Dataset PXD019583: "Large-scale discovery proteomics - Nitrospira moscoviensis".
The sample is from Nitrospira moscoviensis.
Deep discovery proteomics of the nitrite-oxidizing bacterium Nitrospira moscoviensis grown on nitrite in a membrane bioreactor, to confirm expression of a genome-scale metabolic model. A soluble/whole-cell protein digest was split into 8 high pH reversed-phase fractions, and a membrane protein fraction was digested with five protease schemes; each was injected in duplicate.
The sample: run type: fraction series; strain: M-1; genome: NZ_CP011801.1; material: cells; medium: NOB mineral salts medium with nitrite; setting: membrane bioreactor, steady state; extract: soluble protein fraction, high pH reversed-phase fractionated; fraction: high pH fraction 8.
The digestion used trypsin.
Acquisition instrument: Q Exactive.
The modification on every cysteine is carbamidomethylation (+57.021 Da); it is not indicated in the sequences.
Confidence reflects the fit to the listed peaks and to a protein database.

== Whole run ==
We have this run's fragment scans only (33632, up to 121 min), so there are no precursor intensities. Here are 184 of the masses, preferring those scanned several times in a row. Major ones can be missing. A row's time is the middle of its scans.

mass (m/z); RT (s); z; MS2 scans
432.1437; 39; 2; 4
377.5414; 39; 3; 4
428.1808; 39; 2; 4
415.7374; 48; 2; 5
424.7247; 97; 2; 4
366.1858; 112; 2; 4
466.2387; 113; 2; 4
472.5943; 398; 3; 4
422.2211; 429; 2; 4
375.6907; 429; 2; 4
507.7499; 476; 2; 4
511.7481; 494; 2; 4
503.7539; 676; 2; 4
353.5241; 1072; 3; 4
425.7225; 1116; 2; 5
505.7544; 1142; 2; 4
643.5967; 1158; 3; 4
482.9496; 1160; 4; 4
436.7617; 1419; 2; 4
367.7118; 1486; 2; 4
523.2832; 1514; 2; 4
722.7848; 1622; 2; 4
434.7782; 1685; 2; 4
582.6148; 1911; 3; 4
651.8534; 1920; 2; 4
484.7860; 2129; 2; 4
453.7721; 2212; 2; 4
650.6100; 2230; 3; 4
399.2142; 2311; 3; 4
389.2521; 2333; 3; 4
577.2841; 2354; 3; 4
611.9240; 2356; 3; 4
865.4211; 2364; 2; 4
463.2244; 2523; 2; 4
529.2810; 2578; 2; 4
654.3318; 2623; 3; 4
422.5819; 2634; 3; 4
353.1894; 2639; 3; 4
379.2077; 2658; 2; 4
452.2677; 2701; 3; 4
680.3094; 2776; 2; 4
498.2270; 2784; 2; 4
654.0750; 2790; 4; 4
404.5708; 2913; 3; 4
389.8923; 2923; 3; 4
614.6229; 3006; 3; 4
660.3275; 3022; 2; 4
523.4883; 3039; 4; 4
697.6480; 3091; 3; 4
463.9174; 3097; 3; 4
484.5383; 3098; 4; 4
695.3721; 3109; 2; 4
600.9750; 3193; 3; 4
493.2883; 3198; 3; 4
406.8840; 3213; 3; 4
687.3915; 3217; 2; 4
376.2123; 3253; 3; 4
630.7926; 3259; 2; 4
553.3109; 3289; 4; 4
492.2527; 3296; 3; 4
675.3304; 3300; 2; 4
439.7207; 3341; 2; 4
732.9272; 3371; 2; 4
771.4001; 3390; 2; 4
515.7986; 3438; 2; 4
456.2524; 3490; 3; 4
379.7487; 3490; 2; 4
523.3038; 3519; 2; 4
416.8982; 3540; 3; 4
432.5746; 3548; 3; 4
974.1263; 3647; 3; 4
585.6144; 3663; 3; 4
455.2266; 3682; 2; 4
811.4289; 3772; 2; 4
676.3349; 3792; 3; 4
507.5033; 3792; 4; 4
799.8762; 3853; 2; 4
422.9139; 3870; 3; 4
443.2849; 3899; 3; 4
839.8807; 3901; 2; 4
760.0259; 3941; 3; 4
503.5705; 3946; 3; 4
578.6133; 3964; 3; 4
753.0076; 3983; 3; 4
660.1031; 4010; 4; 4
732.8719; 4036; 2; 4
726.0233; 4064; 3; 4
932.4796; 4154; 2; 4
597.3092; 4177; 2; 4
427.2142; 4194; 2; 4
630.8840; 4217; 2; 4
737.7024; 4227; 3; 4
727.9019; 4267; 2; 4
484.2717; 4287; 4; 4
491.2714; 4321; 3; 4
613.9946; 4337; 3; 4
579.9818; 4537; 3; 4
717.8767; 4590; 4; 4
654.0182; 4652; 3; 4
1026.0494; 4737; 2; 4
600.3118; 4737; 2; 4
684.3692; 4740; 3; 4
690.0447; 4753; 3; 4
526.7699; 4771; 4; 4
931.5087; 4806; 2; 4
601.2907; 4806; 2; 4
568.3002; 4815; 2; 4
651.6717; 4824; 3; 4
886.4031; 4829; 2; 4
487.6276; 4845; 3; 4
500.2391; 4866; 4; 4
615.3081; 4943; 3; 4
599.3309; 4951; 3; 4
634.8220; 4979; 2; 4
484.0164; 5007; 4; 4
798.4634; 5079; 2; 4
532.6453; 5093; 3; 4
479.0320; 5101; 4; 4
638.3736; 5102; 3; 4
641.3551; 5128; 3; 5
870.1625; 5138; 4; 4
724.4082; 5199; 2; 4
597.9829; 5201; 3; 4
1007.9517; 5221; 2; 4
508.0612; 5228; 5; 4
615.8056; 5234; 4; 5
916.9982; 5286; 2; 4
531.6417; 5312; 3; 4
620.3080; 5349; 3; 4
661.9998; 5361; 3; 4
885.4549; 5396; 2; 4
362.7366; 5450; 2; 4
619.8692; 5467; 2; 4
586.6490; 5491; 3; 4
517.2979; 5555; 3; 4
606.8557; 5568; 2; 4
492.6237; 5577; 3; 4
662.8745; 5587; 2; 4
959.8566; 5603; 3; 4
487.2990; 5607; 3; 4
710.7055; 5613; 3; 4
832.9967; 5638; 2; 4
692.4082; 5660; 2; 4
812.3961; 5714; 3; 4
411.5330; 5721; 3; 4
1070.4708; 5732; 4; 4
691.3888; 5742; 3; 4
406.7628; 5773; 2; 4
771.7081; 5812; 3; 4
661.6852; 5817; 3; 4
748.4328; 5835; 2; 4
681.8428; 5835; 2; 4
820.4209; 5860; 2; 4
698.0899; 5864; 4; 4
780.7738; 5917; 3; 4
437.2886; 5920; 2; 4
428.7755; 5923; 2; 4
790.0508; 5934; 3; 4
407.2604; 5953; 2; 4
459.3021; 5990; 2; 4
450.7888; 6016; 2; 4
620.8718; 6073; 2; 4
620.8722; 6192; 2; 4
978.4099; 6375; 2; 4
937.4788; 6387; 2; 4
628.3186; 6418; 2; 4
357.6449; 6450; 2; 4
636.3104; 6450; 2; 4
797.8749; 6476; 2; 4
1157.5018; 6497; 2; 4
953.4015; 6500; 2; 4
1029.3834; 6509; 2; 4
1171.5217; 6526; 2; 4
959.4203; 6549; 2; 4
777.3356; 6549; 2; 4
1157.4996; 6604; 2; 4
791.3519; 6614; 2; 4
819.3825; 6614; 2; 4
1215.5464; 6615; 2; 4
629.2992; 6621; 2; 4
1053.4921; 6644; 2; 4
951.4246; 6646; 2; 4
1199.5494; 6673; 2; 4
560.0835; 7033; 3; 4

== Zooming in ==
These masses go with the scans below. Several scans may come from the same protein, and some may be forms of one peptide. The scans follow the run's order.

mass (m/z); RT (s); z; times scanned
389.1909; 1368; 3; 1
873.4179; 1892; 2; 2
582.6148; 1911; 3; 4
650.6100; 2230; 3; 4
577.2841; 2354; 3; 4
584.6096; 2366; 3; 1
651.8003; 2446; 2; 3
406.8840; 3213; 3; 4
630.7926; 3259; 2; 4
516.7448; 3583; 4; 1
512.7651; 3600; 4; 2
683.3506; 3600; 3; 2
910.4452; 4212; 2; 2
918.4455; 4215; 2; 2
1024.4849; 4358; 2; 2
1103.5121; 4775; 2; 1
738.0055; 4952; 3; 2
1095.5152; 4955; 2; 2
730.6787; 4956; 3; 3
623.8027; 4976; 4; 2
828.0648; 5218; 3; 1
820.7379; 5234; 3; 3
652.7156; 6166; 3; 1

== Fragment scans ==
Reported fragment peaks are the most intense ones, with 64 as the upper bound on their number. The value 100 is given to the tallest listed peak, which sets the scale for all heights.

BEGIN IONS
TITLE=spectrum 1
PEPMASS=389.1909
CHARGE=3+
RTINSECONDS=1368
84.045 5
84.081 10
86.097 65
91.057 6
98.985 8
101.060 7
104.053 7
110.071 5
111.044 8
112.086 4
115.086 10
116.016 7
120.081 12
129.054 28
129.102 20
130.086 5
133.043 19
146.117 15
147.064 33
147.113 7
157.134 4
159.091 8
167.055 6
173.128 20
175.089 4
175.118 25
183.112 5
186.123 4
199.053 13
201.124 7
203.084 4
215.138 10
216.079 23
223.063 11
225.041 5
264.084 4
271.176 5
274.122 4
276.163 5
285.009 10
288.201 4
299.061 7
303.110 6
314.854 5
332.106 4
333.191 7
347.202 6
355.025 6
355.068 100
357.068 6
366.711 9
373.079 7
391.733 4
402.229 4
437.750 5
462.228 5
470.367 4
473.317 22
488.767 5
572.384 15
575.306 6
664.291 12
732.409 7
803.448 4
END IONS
Assigned peaks: 175.118 y1 +R; 288.201 y2 +I; 473.317 y4 +GK; 572.384 y5 +V; 732.409 y6 +C; 366.711 y6++; 803.448 y7 +A; 402.229 y7++; 437.750 y8++ +A; 271.176 y2-NH3; 133.043 a1; 264.084 a2; 274.122 internal-MAA; 303.110 internal-AAC; 84.081 imm(K-NH3); 86.097 imm(L/I); 104.053 imm(M); 112.086 imm(R-NH3)
Putative peptide: CMAACVGKIR (0.99)

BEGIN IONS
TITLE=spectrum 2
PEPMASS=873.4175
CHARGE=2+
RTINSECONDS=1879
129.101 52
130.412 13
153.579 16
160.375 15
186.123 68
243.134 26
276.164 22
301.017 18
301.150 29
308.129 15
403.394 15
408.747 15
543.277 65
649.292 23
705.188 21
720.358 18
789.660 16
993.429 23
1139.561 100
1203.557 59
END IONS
Assigned peaks: 276.164 y2 +TR; 649.292 y5 +PM(ox)E; 993.429 y9; 1203.557 y11 +PL; 243.134 b2 +IE; 543.277 b5 +GKD; 1139.561 y11-CH4SO; 301.150 internal-GKD
Putative peptide: IEGKDPLTGGEPM(ox)ETR (0.90)

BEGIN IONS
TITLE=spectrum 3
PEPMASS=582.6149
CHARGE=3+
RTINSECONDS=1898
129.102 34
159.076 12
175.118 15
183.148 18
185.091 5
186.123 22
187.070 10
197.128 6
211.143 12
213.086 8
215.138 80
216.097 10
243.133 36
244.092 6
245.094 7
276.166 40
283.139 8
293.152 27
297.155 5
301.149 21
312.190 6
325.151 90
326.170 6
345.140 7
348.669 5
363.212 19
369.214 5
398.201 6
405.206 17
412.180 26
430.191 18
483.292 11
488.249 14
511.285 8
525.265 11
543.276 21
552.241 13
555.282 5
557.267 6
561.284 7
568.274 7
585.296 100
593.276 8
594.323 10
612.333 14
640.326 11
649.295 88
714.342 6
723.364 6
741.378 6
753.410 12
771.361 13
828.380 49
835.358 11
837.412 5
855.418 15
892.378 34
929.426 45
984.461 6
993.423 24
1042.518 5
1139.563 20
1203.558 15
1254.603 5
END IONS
Same neutral mass as scan 2, at another charge and at about the same time. Shared peaks include scan 2's b2, b5, y2, y5, y9 and y11.
Assigned peaks: 175.118 y1 +R; 276.166 y2 +T; 405.206 y3 +E; 552.241 y4 +M(ox); 649.295 y5 +P; 325.151 y5++; 835.358 y7 +GE; 892.378 y8 +G; 993.423 y9 +T; 1203.558 y11 +PL; 243.133 b2 +IE; 543.276 b5 +GKD; 640.326 b6 +P; 753.410 b7 +L; 585.296 y5-CH4SO; 293.152 y5-CH4SO++; 714.342 y6-CH4SO; 771.361 y7-CH4SO; 828.380 y8-CH4SO; 929.426 y9-CH4SO; 1042.518 y10-CH4SO; 1139.563 y11-CH4SO; 593.276 y11-H2O++; 525.265 b5-H2O; 215.138 a2; 612.333 a6; 561.284 precursor-CH4SO+++; 159.076 internal-TG; 183.148 internal-PL-CO; 185.091 internal-DP-CO; 186.123 internal-GK; 187.070 internal-EG; 211.143 internal-PL; 213.086 internal-DP; 216.097 internal-TGG; 244.092 internal-GGE; 245.094 internal-PM(ox); 301.149 internal-GKD; 312.190 internal-PLT; 326.170 internal-DPL; 345.140 internal-TGGE; 369.214 internal-PLTG; 398.201 internal-GKDP; 430.191 internal-EGKD
Putative peptide: IEGKDPLTGGEPM(ox)ETR (0.99)

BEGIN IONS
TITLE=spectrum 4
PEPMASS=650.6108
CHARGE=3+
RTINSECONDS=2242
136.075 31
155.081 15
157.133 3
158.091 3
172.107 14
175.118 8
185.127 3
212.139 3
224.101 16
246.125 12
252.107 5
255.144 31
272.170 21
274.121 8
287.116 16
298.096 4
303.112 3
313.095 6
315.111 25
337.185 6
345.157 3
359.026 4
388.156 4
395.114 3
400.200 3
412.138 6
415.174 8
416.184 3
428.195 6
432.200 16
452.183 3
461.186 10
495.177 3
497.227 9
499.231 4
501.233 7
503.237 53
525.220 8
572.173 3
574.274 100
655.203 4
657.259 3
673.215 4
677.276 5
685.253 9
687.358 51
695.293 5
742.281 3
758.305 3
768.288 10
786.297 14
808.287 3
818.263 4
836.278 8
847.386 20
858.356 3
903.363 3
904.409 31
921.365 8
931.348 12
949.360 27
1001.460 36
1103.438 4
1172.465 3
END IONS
Assigned peaks: 175.118 y1 +R; 272.170 y2 +P; 432.200 y3 +C; 503.237 y4 +A; 574.274 y5 +A; 687.358 y6 +L; 847.386 y7 +C; 904.409 y8 +G; 1001.460 y9 +P; 501.233 y9++; 274.121 b2 +IC; 525.220 b4 +NH; 685.253 b5 +C; 786.297 b6 +T; 949.360 b7 +Y; 1103.438 b9 +PG; 158.091 y1-NH3; 255.144 y2-NH3; 415.174 y3-NH3; 768.288 b6-H2O; 931.348 b7-H2O; 246.125 a2; 497.227 a4; 657.259 a5; 758.305 a6; 921.365 a7; 155.081 internal-PG; 157.133 internal-LA-CO; 185.127 internal-LA; 252.107 internal-NH; 298.096 internal-HC; 303.112 internal-AAC; 315.111 internal-PGC; 345.157 internal-CLA; 412.138 internal-CNH; 428.195 internal-PGCL; 499.231 internal-PGCLA; 136.075 imm(Y)
Putative peptide: ICNHCTYPGCLAACPR (0.99)

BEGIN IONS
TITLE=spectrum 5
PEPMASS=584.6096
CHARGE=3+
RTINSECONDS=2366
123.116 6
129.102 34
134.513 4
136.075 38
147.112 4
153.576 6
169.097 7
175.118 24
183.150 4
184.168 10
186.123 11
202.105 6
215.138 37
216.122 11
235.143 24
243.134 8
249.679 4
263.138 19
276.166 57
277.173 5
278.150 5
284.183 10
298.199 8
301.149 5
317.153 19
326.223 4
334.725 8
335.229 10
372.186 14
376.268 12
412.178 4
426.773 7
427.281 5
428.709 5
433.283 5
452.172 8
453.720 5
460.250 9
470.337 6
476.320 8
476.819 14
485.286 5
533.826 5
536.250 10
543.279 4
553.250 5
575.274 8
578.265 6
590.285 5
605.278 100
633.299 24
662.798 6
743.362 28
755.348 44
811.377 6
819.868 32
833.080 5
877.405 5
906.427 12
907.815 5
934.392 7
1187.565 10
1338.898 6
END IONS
Against scan 3, the neutral mass is about 5.98 Da heavier. Recurring here: scan 3's b2, b5, y1 and y2.
Assigned peaks: 175.118 y1 +R; 276.166 y2 +T; 536.250 y4 +ME; 633.299 y5 +P; 317.153 y5++; 605.278 y11++; 662.798 y12++ +D; 755.348 y14++ +GK; 819.868 y15++ +E; 243.134 b2 +IE; 543.279 b5 +GKD; 263.138 b5-H2O++; 215.138 a2; 186.123 internal-GK; 301.149 internal-GKD
Putative peptide: IEGKDPLTGGEPMETR, carrying a sodium ion in place of a proton (+21.982 Da) at an undetermined site (0.90)

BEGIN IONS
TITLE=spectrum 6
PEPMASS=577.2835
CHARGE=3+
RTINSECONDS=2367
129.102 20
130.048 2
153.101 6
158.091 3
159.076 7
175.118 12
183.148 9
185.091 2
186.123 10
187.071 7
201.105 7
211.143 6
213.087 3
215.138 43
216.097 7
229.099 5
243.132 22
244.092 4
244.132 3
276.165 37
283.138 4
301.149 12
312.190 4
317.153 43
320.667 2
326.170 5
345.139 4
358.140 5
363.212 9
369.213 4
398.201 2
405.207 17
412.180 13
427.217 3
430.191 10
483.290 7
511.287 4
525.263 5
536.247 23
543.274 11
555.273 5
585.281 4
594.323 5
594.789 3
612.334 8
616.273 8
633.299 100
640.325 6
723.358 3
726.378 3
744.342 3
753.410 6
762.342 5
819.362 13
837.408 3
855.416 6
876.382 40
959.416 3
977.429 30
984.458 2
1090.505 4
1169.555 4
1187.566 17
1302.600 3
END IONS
Compared with scan 2, this peptide measures about 15.99 Da lighter. Shared peaks include scan 2's b2, b5 and y2. Moved by the same mass: that scan's y5 to 633.299, y9 to 977.429, y11 to 1187.566.
Assigned peaks: 175.118 y1 +R; 276.165 y2 +T; 405.207 y3 +E; 536.247 y4 +M; 633.299 y5 +P; 317.153 y5++; 762.342 y6 +E; 819.362 y7 +G; 876.382 y8 +G; 977.429 y9 +T; 1090.505 y10 +L; 1187.566 y11 +P; 1302.600 y12 +D; 243.132 b2 +IE; 543.274 b5 +GKD; 640.325 b6 +P; 320.667 b6++; 753.410 b7 +L; 158.091 y1-NH3; 616.273 y5-NH3; 959.416 y9-H2O; 1169.555 y11-H2O; 585.281 y11-H2O++; 525.263 b5-H2O; 215.138 a2; 612.334 a6; 159.076 internal-TG; 183.148 internal-PL-CO; 185.091 internal-DP-CO; 186.123 internal-GK; 187.071 internal-EG; 201.105 internal-PM-CO; 211.143 internal-PL; 213.087 internal-DP; 216.097 internal-TGG; 229.099 internal-PM; 244.092 internal-GGE; 301.149 internal-GKD; 312.190 internal-PLT; 326.170 internal-DPL; 345.139 internal-TGGE; 358.140 internal-EPM; 369.213 internal-PLTG; 398.201 internal-GKDP; 427.217 internal-DPLT; 430.191 internal-EGKD; 555.273 internal-PLTGGE
Putative peptide: IEGKDPLTGGEPMETR (0.99)

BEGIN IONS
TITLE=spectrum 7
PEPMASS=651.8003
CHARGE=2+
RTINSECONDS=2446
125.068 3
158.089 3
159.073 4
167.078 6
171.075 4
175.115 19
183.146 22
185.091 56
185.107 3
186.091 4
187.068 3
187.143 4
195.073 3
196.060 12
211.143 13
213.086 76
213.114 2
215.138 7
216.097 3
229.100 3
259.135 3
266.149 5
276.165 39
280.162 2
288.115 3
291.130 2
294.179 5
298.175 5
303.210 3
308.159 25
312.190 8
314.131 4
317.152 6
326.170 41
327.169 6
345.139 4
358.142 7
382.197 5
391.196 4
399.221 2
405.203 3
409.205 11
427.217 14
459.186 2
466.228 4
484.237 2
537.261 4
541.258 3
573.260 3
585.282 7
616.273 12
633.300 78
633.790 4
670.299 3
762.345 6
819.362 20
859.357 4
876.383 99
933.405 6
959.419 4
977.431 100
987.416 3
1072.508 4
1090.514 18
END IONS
Relative to scan 6, the neutral mass is about 427.24 Da lighter. Recurring here: that scan's y2, y3, y5, y6, y7, y8, y9 and y10. Moved by the same mass: that scan's b6 to 213.086 (b2 here), b7 to 326.170 (b3 here).
Assigned peaks: 175.115 y1 +R; 276.165 y2 +T; 405.203 y3 +E; 633.300 y5 +PM; 762.345 y6 +E; 819.362 y7 +G; 876.383 y8 +G; 977.431 y9 +T; 1090.514 y10 +L; 213.086 b2 +DP; 326.170 b3 +L; 427.217 b4 +T; 484.237 b5 +G; 541.258 b6 +G; 670.299 b7 +E; 158.089 y1-NH3; 259.135 y2-NH3; 616.273 y5-NH3; 859.357 y8-NH3; 959.419 y9-H2O; 1072.508 y10-H2O; 585.282 y11-H2O++; 195.073 b2-H2O; 308.159 b3-H2O; 409.205 b4-H2O; 466.228 b5-H2O; 185.091 a2; 298.175 a3; 399.221 a4; 187.143 internal-LT-CO; 211.143 internal-PL; 215.138 internal-LT; 216.097 internal-TGG; 229.100 internal-PM; 294.179 internal-PLT-H2O; 312.190 internal-PLT; 345.139 internal-TGGE; 358.142 internal-EPM; 459.186 internal-PMET
Putative peptide: DPLTGGEPMETR (0.99)

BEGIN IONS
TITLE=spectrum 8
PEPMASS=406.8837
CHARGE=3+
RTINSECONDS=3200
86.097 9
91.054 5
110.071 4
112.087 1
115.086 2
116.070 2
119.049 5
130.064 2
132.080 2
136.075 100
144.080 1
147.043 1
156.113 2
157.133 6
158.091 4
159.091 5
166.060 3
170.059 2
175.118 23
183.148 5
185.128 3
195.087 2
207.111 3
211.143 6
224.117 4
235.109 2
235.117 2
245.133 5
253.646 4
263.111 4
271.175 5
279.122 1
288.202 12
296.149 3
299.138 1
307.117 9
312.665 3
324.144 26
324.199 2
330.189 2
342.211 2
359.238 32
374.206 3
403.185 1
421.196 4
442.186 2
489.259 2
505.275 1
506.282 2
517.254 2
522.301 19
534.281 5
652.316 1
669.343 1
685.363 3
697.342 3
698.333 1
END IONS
Assigned peaks: 175.118 y1 +R; 288.202 y2 +I; 359.238 y3 +A; 522.301 y4 +Y; 685.363 y5 +Y; 324.144 b2 +WH; 421.196 b3 +P; 534.281 b4 +L; 697.342 b5 +Y; 158.091 y1-NH3; 271.175 y2-NH3; 342.211 y3-NH3; 505.275 y4-NH3; 403.185 b3-H2O; 296.149 a2; 506.282 a4; 669.343 a5; 157.133 internal-AI-CO; 183.148 internal-PL-CO; 185.128 internal-AI; 207.111 internal-YA-CO; 211.143 internal-PL; 235.109 internal-YA; 235.117 internal-HP; 374.206 internal-PLY; 86.097 imm(L/I); 110.071 imm(H); 112.087 imm(R-NH3); 136.075 imm(Y); 159.091 imm(W)
Putative peptide: WHPLYYAIR (0.99)

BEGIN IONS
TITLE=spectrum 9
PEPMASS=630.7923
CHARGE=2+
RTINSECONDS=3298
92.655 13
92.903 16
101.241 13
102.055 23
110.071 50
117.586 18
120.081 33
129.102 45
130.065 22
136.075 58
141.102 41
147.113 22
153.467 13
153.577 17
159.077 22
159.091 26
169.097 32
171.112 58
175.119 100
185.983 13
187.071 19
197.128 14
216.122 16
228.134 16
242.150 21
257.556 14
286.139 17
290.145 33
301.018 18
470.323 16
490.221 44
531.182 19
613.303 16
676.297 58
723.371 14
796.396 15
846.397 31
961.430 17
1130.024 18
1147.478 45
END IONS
Assigned peaks: 175.119 y1 +R; 290.145 y2 +D; 490.221 y4 +AE; 676.297 y5 +W; 846.397 y7 +GL; 961.430 y8 +D; 1147.478 y10 +GE; 171.112 b2 +IG; 286.139 internal-DGL; 102.055 imm(E); 159.091 imm(W)
Putative peptide: IGEDGLWAEDR (0.99)

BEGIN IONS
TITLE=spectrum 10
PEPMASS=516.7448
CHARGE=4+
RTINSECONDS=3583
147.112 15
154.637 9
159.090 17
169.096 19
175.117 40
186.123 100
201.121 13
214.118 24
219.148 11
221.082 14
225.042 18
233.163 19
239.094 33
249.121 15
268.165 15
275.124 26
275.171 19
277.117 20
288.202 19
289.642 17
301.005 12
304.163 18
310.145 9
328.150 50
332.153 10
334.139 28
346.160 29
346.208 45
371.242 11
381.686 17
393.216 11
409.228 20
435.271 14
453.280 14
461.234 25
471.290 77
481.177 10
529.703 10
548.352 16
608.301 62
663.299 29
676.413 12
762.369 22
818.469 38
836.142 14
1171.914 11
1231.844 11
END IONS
Assigned peaks: 147.112 y1 +K; 275.171 y3 +GA; 346.208 y4 +A; 461.234 y5 +D; 608.301 y6 +F; 275.124 b2 +HH; 346.160 b3 +A; 663.299 b6 +PYG; 332.153 b6++; 762.369 b7 +V; 381.686 b7++; 201.121 y2-NH3; 328.150 b3-H2O; 304.163 internal-GVF; 334.139 internal-FEG
Putative peptide: HHAPYGVFEGM(ox)TIFDAGAK (0.99)

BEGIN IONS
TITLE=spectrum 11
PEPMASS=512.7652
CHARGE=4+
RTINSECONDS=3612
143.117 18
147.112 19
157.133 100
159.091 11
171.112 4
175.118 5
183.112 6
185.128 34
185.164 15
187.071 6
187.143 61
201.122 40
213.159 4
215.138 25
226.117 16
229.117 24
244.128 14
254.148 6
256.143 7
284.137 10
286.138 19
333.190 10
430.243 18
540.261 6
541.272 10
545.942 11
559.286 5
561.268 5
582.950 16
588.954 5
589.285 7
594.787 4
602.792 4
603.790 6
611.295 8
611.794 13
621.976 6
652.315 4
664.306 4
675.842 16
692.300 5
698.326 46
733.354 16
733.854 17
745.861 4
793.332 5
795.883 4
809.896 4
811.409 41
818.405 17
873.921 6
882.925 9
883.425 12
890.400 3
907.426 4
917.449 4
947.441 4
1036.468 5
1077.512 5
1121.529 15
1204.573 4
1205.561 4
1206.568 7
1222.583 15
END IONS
Assigned peaks: 147.112 y1 +K; 333.190 y2 +W; 430.243 y3 +P; 559.286 y4 +E; 917.449 y7 +SRD; 1121.529 y9 +GF; 561.268 y9++; 1222.583 y10 +T; 611.794 y10++; 675.842 y11++ +K; 733.354 y12++ +D; 818.405 y14++ +GI; 545.942 y14+++; 882.925 y15++ +E; 588.954 y15+++; 621.976 y16+++ +V; 185.128 b2 +AL; 809.896 b15++; 541.272 y4-H2O; 1204.573 y10-H2O; 1205.561 y10-NH3; 602.792 y10-H2O++; 873.921 y15-H2O++; 157.133 a2; 143.117 internal-GI-CO; 171.112 internal-GI; 185.164 internal-LV-CO; 187.071 internal-EG; 201.122 internal-VE-CO; 213.159 internal-LV; 229.117 internal-VE; 244.128 internal-DK; 256.143 internal-PW-CO; 284.137 internal-PW; 286.138 internal-VEG; 159.091 imm(W); 589.285 y15+++ isotope; 733.854 y12++ isotope; 883.425 y15++ isotope
Putative peptide: ALVEGIDKTGFSRDEPWK (0.99)

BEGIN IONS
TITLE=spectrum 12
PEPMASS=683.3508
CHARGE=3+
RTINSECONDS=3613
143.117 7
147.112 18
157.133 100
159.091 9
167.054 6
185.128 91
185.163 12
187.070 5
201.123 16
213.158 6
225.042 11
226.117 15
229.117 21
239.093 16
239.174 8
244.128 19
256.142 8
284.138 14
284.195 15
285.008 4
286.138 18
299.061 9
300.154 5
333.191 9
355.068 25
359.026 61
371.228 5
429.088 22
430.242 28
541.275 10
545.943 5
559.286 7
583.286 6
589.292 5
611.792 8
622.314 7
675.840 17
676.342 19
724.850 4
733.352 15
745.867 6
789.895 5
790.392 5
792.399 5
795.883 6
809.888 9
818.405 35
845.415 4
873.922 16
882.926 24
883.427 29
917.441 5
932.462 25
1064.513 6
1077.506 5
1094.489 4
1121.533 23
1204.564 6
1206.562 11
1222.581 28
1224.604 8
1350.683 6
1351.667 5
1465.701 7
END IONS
The same neutral mass as scan 11, at another charge and at about the same time. Shared peaks include that scan's y7, y9, y10, y10++, y11++, y12++, y14++ and y15++.
Assigned peaks: 147.112 y1 +K; 333.191 y2 +W; 430.242 y3 +P; 559.286 y4 +E; 917.441 y7 +SRD; 1064.513 y8 +F; 1121.533 y9 +G; 1222.581 y10 +T; 611.792 y10++; 1350.683 y11 +K; 675.840 y11++; 1465.701 y12 +D; 733.352 y12++; 789.895 y13++ +I; 818.405 y14++ +G; 882.926 y15++ +E; 932.462 y16++ +V; 185.128 b2 +AL; 284.195 b3 +V; 541.275 y4-H2O; 1204.564 y10-H2O; 809.888 y14-NH3++; 873.922 y15-H2O++; 157.133 a2; 185.163 internal-LV-CO; 187.070 internal-EG; 201.123 internal-VE-CO; 213.158 internal-LV; 229.117 internal-VE; 244.128 internal-DK; 256.142 internal-PW-CO; 284.138 internal-PW; 286.138 internal-VEG; 300.154 internal-EGI; 159.091 imm(W); 676.342 y11++ isotope; 790.392 y13++ isotope; 883.427 y15++ isotope
Putative peptide: ALVEGIDKTGFSRDEPWK (0.99)

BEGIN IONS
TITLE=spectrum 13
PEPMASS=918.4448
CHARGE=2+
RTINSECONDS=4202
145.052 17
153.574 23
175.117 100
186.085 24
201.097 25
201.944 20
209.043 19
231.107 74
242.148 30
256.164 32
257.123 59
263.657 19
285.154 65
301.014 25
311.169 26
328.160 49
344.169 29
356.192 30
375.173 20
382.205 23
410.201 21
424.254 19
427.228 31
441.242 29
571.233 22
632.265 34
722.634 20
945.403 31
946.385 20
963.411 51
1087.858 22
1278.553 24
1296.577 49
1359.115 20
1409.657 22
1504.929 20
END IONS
Assigned peaks: 175.117 y1 +R; 963.411 y7; 1296.577 y10 +GYI; 1409.657 y11 +I; 285.154 b3 +VGQ; 356.192 b4 +A; 427.228 b5 +A; 375.173 y2-H2O; 945.403 y7-H2O; 946.385 y7-NH3; 410.201 b5-NH3; 242.148 internal-AIG; 256.164 internal-AAI; 257.123 internal-GQA; 328.160 internal-GQAA; 571.233 internal-PTDQE
Putative peptide: VGQAAIGYIPTDQEW(diox)R (0.30)

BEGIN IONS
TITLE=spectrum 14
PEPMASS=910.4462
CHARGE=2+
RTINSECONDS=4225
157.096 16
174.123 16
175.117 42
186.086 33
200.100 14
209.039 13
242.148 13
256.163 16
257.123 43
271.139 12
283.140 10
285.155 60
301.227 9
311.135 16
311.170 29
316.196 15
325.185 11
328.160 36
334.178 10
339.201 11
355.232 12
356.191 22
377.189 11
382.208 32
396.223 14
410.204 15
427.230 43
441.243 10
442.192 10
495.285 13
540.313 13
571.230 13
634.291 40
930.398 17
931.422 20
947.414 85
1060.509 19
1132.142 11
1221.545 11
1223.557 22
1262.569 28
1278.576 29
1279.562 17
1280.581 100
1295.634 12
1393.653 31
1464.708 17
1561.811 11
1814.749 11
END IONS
Assigned peaks: 175.117 y1 +R; 377.189 y2 +W(ox); 634.291 y4 +QE; 947.414 y7 +PTD; 1060.509 y8 +I; 1223.557 y9 +Y; 1280.581 y10 +G; 1393.653 y11 +I; 1464.708 y12 +A; 157.096 b2 +VG; 285.155 b3 +Q; 356.191 b4 +A; 427.230 b5 +A; 540.313 b6 +I; 930.398 y7-NH3; 1262.569 y10-H2O; 410.204 b5-NH3; 186.086 internal-GQ; 200.100 internal-QA; 242.148 internal-AIG; 256.163 internal-AAI; 257.123 internal-GQA; 271.139 internal-QAA; 328.160 internal-GQAA; 442.192 internal-PTDQ; 571.230 internal-PTDQE
Putative peptide: VGQAAIGYIPTDQEW(ox)R (0.90)

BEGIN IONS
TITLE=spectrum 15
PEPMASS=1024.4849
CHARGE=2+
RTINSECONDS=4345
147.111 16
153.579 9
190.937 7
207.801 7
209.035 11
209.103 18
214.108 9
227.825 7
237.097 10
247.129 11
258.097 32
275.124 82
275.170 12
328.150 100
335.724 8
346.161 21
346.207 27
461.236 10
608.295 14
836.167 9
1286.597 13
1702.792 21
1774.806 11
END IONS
Relative to scan 10, this peptide measures about 15.99 Da lighter. Recurring here: that scan's b2, b3, y1, y3, y4, y5 and y6.
Assigned peaks: 147.111 y1 +K; 275.170 y3 +GA; 346.207 y4 +A; 461.236 y5 +D; 608.295 y6 +F; 1286.597 y12; 275.124 b2 +HH; 346.161 b3 +A; 1702.792 b15; 328.150 b3-H2O; 247.129 a2; 209.103 internal-HA
Putative peptide: HHAPYGVFEGMTIFDAGAK (0.90)

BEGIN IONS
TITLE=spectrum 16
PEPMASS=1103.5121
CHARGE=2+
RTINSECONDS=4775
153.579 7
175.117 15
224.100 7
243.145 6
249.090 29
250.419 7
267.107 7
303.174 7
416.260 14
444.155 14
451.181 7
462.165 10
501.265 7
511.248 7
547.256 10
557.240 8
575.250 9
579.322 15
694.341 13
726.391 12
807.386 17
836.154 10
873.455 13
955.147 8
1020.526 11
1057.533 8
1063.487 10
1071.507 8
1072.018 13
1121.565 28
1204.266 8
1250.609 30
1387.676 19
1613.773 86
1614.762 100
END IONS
Assigned peaks: 175.117 y1 +R; 303.174 y2 +Q; 416.260 y3 +L; 579.322 y4 +Y; 726.391 y5 +F; 873.455 y6 +F; 1020.526 y7 +F; 1121.565 y8 +T; 1250.609 y9 +E; 1387.676 y10 +H; 694.341 y10++; 1613.773 y12 +PE; 807.386 y12++; 249.090 b2 +M(ox)T; 462.165 b5-H2O; 575.250 b6-H2O; 1071.507 precursor-CH4SO++; 267.107 internal-EH; 1072.018 precursor-CH4SO++ isotope
Putative peptide: M(ox)TGSSLPEHETFFFYLQR (0.99)

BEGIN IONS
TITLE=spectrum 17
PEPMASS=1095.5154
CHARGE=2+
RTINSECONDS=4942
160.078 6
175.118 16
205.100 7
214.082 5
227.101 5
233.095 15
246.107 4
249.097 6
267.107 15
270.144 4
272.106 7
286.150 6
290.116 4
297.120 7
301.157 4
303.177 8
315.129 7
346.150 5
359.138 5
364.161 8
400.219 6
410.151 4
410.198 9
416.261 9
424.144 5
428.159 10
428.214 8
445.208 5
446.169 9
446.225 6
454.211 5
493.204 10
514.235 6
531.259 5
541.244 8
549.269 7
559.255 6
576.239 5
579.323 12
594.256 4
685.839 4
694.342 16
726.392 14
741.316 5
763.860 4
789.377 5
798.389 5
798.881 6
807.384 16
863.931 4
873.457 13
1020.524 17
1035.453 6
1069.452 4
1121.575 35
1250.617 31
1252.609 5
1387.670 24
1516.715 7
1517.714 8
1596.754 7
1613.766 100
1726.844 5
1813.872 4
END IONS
Compared with scan 16, the neutral mass is about 15.99 Da lighter. Shared peaks include that scan's y6, y7, y8, y9, y10, y10++, y12 and y12++. Moved by the same mass: scan 16's b2 to 233.095.
Assigned peaks: 175.118 y1 +R; 303.177 y2 +Q; 416.261 y3 +L; 579.323 y4 +Y; 726.392 y5 +F; 873.457 y6 +F; 1020.524 y7 +F; 1121.575 y8 +T; 1250.617 y9 +E; 1387.670 y10 +H; 694.342 y10++; 1516.715 y11 +E; 1613.766 y12 +P; 807.384 y12++; 1726.844 y13 +L; 863.931 y13++; 1813.872 y14 +S; 233.095 b2 +MT; 290.116 b3 +G; 1069.452 b10; 286.150 y2-NH3; 1596.754 y12-NH3; 798.389 y12-H2O++; 798.881 y12-NH3++; 272.106 b3-H2O; 359.138 b4-H2O; 446.169 b5-H2O; 559.255 b6-H2O; 205.100 a2; 227.101 internal-PE; 246.107 internal-TGS; 249.097 internal-EH-H2O; 267.107 internal-EH; 346.150 internal-PEH-H2O; 364.161 internal-PEH; 493.204 internal-PEHE; 741.316 internal-PEHETF; 1517.714 y11 isotope
Putative peptide: MTGSSLPEHETFFFYLQR (0.99)

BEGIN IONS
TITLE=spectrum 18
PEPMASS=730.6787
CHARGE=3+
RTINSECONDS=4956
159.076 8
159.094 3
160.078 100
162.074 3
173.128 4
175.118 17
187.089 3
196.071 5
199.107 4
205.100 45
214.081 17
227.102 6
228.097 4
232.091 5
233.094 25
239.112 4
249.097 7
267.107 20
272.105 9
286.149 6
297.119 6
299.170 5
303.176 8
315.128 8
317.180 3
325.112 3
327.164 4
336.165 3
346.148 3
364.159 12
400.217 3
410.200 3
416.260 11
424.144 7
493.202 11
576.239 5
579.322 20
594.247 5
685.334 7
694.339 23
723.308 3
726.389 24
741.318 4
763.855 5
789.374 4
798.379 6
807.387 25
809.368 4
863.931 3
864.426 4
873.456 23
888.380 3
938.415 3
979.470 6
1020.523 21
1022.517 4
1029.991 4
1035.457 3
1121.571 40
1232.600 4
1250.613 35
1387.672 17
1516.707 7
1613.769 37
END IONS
Same neutral mass as scan 17, in a different charge state and at about the same time. The peaks in common include scan 17's y8, y9, y10, y10++, y11, y12, y12++ and y13++.
Assigned peaks: 175.118 y1 +R; 303.176 y2 +Q; 416.260 y3 +L; 579.322 y4 +Y; 726.389 y5 +F; 873.456 y6 +F; 1020.523 y7 +F; 1121.571 y8 +T; 1250.613 y9 +E; 1387.672 y10 +H; 694.339 y10++; 1516.707 y11 +E; 1613.769 y12 +P; 807.387 y12++; 863.931 y13++ +L; 979.470 y16++ +GSS; 1029.991 y17++ +T; 233.094 b2 +MT; 286.149 y2-NH3; 1232.600 y9-H2O; 685.334 y10-H2O++; 798.379 y12-H2O++; 272.105 b3-H2O; 205.100 a2; 159.076 internal-TG; 199.107 internal-PE-CO; 214.081 internal-GSS-H2O; 227.102 internal-PE; 232.091 internal-GSS; 239.112 internal-EH-CO; 249.097 internal-EH-H2O; 267.107 internal-EH; 346.148 internal-PEH-H2O; 364.159 internal-PEH; 493.202 internal-PEHE; 594.247 internal-PEHET; 741.318 internal-PEHETF; 864.426 y13++ isotope
Putative peptide: MTGSSLPEHETFFFYLQR (0.99)

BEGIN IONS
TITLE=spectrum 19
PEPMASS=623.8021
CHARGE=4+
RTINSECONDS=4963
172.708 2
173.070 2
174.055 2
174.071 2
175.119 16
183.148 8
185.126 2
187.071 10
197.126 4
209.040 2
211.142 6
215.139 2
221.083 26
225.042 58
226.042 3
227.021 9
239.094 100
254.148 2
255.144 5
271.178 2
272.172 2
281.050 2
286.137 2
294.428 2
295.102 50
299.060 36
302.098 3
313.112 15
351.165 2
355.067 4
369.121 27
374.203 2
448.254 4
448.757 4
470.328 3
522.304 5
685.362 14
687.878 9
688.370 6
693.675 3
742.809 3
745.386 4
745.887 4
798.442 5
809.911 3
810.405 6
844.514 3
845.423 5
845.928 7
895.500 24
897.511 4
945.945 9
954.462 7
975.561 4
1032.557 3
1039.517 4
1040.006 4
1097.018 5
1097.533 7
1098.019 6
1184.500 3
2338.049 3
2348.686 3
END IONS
Against scan 8, this peptide measures about 1273.55 Da heavier. Recurring here: scan 8's y1, y4 and y5.
Assigned peaks: 175.119 y1 +R; 522.304 y4 +YAI; 685.362 y5 +Y; 798.442 y6 +L; 895.500 y7 +P; 448.254 y7++; 1032.557 y8 +H; 687.878 y10++ +RW; 745.386 y11++ +D; 809.911 y12++ +E; 845.423 y13++ +A; 954.462 y14++ +W(diox); 1039.517 y16++ +GL; 1097.018 y17++ +D; 271.178 y2-NH3; 945.945 y14-NH3++; 286.137 internal-DGL; 302.098 internal-GED; 374.203 internal-PLY; 448.757 y7++ isotope; 745.887 y11++ isotope; 845.928 y13++ isotope
Putative peptide: IGEDGLW(diox)AEDRWHPLYYAIR (0.90)

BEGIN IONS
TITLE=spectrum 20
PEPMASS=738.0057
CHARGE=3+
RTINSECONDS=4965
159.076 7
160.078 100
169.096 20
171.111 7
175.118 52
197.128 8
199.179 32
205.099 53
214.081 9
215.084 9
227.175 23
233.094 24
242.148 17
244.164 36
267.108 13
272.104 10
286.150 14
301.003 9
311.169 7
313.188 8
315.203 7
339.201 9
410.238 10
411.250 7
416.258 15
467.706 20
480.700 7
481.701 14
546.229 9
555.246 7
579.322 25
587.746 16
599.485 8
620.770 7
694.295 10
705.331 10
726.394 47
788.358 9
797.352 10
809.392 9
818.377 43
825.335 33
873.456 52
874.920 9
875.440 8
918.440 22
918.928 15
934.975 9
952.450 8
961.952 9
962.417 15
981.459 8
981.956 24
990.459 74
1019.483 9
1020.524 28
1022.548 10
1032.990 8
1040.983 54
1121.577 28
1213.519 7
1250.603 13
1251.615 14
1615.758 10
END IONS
Relative to scan 17, this peptide measures about 21.98 Da heavier. The peaks in common include scan 17's y1, y3, y4, y5, y6, y7, y8 and y9. Moved by the same mass, divided by the ion's charge: scan 17's y12++ to 818.377, y13++ to 874.920.
Assigned peaks: 175.118 y1 +R; 416.258 y3 +LQ; 579.322 y4 +Y; 726.394 y5 +F; 873.456 y6 +F; 1020.524 y7 +F; 1121.577 y8 +T; 1250.603 y9 +E; 818.377 y12++ +PE(na)H; 874.920 y13++ +L; 918.440 y14++ +S; 961.952 y15++ +S; 990.459 y16++ +G; 1040.983 y17++ +T; 233.094 b2 +MT; 825.335 b8; 481.701 b9++ +H; 286.150 y2-NH3; 981.459 y16-H2O++; 981.956 y16-NH3++; 215.084 b2-H2O; 272.104 b3-H2O; 587.746 b11-H2O++; 205.099 a2; 159.076 internal-TG; 242.148 internal-LQ; 267.108 internal-HE; 1251.615 y9 isotope
Putative peptide: MTGSSLPEHETFFFYLQR + a sodium ion in place of a proton (+21.982 Da) (site open) (0.90)

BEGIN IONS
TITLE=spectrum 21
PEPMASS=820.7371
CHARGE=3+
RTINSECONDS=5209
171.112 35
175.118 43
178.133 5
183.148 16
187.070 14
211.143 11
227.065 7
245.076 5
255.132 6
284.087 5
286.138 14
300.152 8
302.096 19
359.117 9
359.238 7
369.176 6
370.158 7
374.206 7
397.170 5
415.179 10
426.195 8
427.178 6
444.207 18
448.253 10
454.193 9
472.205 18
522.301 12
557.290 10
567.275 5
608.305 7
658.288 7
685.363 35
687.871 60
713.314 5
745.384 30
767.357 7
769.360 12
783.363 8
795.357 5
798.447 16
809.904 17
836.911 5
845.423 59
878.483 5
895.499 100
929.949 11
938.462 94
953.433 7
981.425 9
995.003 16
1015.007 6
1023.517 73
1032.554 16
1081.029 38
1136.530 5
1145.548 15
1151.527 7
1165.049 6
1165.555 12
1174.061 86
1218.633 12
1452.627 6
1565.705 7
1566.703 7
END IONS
Compared with scan 19, the neutral mass is about 31.99 Da lighter. Shared peaks include that scan's y6, y7, y7++, y8, y10++, y11++, y12++ and y13++. Shifted by that mass, divided by the ion's charge: scan 19's y14++ to 938.462, y16++ to 1023.517, y17++ to 1081.029.
Assigned peaks: 175.118 y1 +R; 359.238 y3 +AI; 522.301 y4 +Y; 685.363 y5 +Y; 798.447 y6 +L; 895.499 y7 +P; 448.253 y7++; 1032.554 y8 +H; 1218.633 y9 +W; 687.871 y10++ +R; 745.384 y11++ +D; 809.904 y12++ +E; 845.423 y13++ +A; 938.462 y14++ +W; 995.003 y15++ +L; 1023.517 y16++ +G; 1081.029 y17++ +D; 1145.548 y18++ +E; 1174.061 y19++ +G; 171.112 b2 +IG; 300.152 b3 +E; 415.179 b4 +D; 472.205 b5 +G; 1565.705 b13; 783.363 b13++; 836.911 y13-NH3++; 929.949 y14-NH3++; 1015.007 y16-NH3++; 1165.049 y19-H2O++; 1165.555 y19-NH3++; 397.170 b4-H2O; 454.193 b5-H2O; 567.275 b6-H2O; 953.433 b9-H2O; 444.207 a5; 183.148 internal-PL-CO; 187.070 internal-GE; 211.143 internal-PL; 227.065 internal-ED-H2O; 245.076 internal-ED; 284.087 internal-GED-H2O; 286.138 internal-DGL; 302.096 internal-GED; 359.117 internal-GEDG; 374.206 internal-PLY; 608.305 internal-PLYYA; 1566.703 b13 isotope
Putative peptide: IGEDGLWAEDRWHPLYYAIR (0.99)

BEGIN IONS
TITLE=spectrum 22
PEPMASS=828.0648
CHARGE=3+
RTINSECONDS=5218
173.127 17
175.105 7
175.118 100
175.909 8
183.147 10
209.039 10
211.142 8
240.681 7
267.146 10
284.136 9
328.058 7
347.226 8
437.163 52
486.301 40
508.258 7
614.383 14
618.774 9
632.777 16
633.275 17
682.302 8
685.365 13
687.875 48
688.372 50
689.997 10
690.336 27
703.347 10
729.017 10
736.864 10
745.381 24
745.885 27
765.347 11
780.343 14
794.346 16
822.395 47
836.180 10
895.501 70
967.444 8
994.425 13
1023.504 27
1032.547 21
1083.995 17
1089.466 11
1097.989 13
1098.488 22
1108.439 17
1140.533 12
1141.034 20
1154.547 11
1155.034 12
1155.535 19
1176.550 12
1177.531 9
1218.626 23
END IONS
Assigned peaks: 175.118 y1 +R; 685.365 y5; 895.501 y7 +PL; 1032.547 y8 +H; 1218.626 y9 +W; 687.875 y10++ +R; 745.381 y11++ +D; 1023.504 y16++; 437.163 b4; 1108.439 b10; 632.777 b11++ +R; 794.346 b13++ +WH; 1097.989 b18++; 1154.547 b19++ +I; 508.258 y8-NH3++; 736.864 y11-NH3++; 1176.550 y19-NH3++; 1089.466 b18-NH3++; 822.395 precursor-NH3+++; 183.147 internal-PL-CO; 211.142 internal-PL; 633.275 b11++ isotope; 688.372 y10++ isotope; 745.885 y11++ isotope; 1098.488 b18++ isotope
Putative peptide: IGEDGLWAEDRWHPLYYAIR and a sodium ion in place of a proton (+21.982 Da), position not fixed by the fragments (0.40)

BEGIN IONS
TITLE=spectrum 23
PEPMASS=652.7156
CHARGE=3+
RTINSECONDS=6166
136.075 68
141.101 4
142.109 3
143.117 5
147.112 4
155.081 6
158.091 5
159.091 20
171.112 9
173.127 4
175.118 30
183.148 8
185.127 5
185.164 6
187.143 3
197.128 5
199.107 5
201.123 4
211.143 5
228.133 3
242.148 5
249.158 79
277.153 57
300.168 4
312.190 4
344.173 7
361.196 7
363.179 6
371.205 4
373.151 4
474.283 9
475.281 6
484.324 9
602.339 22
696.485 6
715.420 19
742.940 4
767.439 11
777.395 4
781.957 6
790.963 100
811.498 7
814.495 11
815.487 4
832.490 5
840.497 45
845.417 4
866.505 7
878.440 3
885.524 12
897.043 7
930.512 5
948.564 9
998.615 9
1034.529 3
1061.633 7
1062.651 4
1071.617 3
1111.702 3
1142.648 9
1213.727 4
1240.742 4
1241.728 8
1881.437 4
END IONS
Assigned peaks: 175.118 y1 +R; 361.196 y2 +W; 474.283 y3 +L; 602.339 y4 +Q; 715.420 y5 +L; 814.495 y6 +V; 885.524 y7 +A; 998.615 y8 +L; 1111.702 y9 +L; 1240.742 y10 +E; 790.963 y13++ +PSR; 840.497 y14++ +V; 897.043 y15++ +L; 277.153 b2 +YL; 1071.617 b9; 1142.648 b10 +A; 1241.728 b11 +V; 158.091 y1-NH3; 344.173 y2-NH3; 781.957 y13-H2O++; 249.158 a2; 1213.727 a11; 143.117 internal-AV-CO; 171.112 internal-AV; 185.127 internal-LA; 197.128 internal-VP; 242.148 internal-LQ; 300.168 internal-LW; 136.075 imm(Y); 159.091 imm(W)
Putative peptide: YLVPSRELLAVLQLWR (0.99)
Probable second peptide in the scan: TPLVDAWLLHDLVPVLR, charge 3, m/z 653.04; its peaks: 199.107 b2; 312.190 b3; 484.324 y4; 811.498 y7; 948.564 y8

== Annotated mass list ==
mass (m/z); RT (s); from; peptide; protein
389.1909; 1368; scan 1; CMAACVGKIR; Putative Nitrite oxidoreductase, beta subunit (A0A0K2GJX9)
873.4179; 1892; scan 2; IEGKDPLTGGEPM(ox)ETR; Putative Nitrite oxidoreductase, beta subunit (A0A0K2GJX9)
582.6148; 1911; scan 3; IEGKDPLTGGEPM(ox)ETR; Putative Nitrite oxidoreductase, beta subunit (A0A0K2GJX9)
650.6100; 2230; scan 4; ICNHCTYPGCLAACPR; Putative Nitrite oxidoreductase, beta subunit (A0A0K2GJX9)
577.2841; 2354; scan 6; IEGKDPLTGGEPMETR; Putative Nitrite oxidoreductase, beta subunit (A0A0K2GJX9)
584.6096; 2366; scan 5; IEGKDPLTGGEPMETR with a sodium ion in place of a proton (+21.982 Da); the site is not settled; Putative Nitrite oxidoreductase, beta subunit (A0A0K2GJX9)
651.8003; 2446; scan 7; DPLTGGEPMETR; Putative Nitrite oxidoreductase, beta subunit (A0A0K2GJX9)
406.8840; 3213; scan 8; WHPLYYAIR; Putative Nitrite oxidoreductase, beta subunit (A0A0K2GJX9)
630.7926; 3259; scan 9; IGEDGLWAEDR; Putative Nitrite oxidoreductase, beta subunit (A0A0K2GJX9)
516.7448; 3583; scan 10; HHAPYGVFEGM(ox)TIFDAGAK; Putative Nitrite oxidoreductase, beta subunit (A0A0K2GJX9)
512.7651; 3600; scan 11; ALVEGIDKTGFSRDEPWK; Putative Nitrite oxidoreductase, beta subunit (A0A0K2GJX9)
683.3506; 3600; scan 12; ALVEGIDKTGFSRDEPWK; Putative Nitrite oxidoreductase, beta subunit (A0A0K2GJX9)
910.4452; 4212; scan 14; VGQAAIGYIPTDQEW(ox)R; Putative Nitrite oxidoreductase, beta subunit (A0A0K2GJX9)
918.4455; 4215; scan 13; VGQAAIGYIPTDQEW(diox)R (only a guess); Putative Nitrite oxidoreductase, beta subunit (A0A0K2GJX9), if the peptide is right
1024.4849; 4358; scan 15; HHAPYGVFEGMTIFDAGAK; Putative Nitrite oxidoreductase, beta subunit (A0A0K2GJX9)
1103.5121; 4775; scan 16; M(ox)TGSSLPEHETFFFYLQR; Putative Nitrite oxidoreductase, beta subunit (A0A0K2GJX9)
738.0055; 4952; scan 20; MTGSSLPEHETFFFYLQR with a sodium ion in place of a proton (+21.982 Da) (unlocalised); Putative Nitrite oxidoreductase, beta subunit (A0A0K2GJX9)
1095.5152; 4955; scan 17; MTGSSLPEHETFFFYLQR; Putative Nitrite oxidoreductase, beta subunit (A0A0K2GJX9)
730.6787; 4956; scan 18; MTGSSLPEHETFFFYLQR; Putative Nitrite oxidoreductase, beta subunit (A0A0K2GJX9)
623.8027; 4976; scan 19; IGEDGLW(diox)AEDRWHPLYYAIR; Putative Nitrite oxidoreductase, beta subunit (A0A0K2GJX9)
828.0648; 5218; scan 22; IGEDGLWAEDRWHPLYYAIR and a sodium ion in place of a proton (+21.982 Da), position not fixed by the fragments (only a guess); Putative Nitrite oxidoreductase, beta subunit (A0A0K2GJX9), if the peptide is right
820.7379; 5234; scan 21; IGEDGLWAEDRWHPLYYAIR; Putative Nitrite oxidoreductase, beta subunit (A0A0K2GJX9)
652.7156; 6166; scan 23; YLVPSRELLAVLQLWR; Putative Nitrite oxidoreductase, beta subunit (A0A0K2GJX9)

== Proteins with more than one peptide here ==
- Scans 1, 2, 3, 4, 5, 6, 7, 8, 9, 10, 11, 12, 14, 15, 16, 17, 18, 19, 20, 21 and 23: 12 peptides of Putative Nitrite oxidoreductase, beta subunit (NITMOv2_4533, A0A0K2GJX9). These scans cover residues 101-135, 149-200, 253-278, 285-304 and 350-365 of its 429 residues. Scans 13 and 22 may belong here too.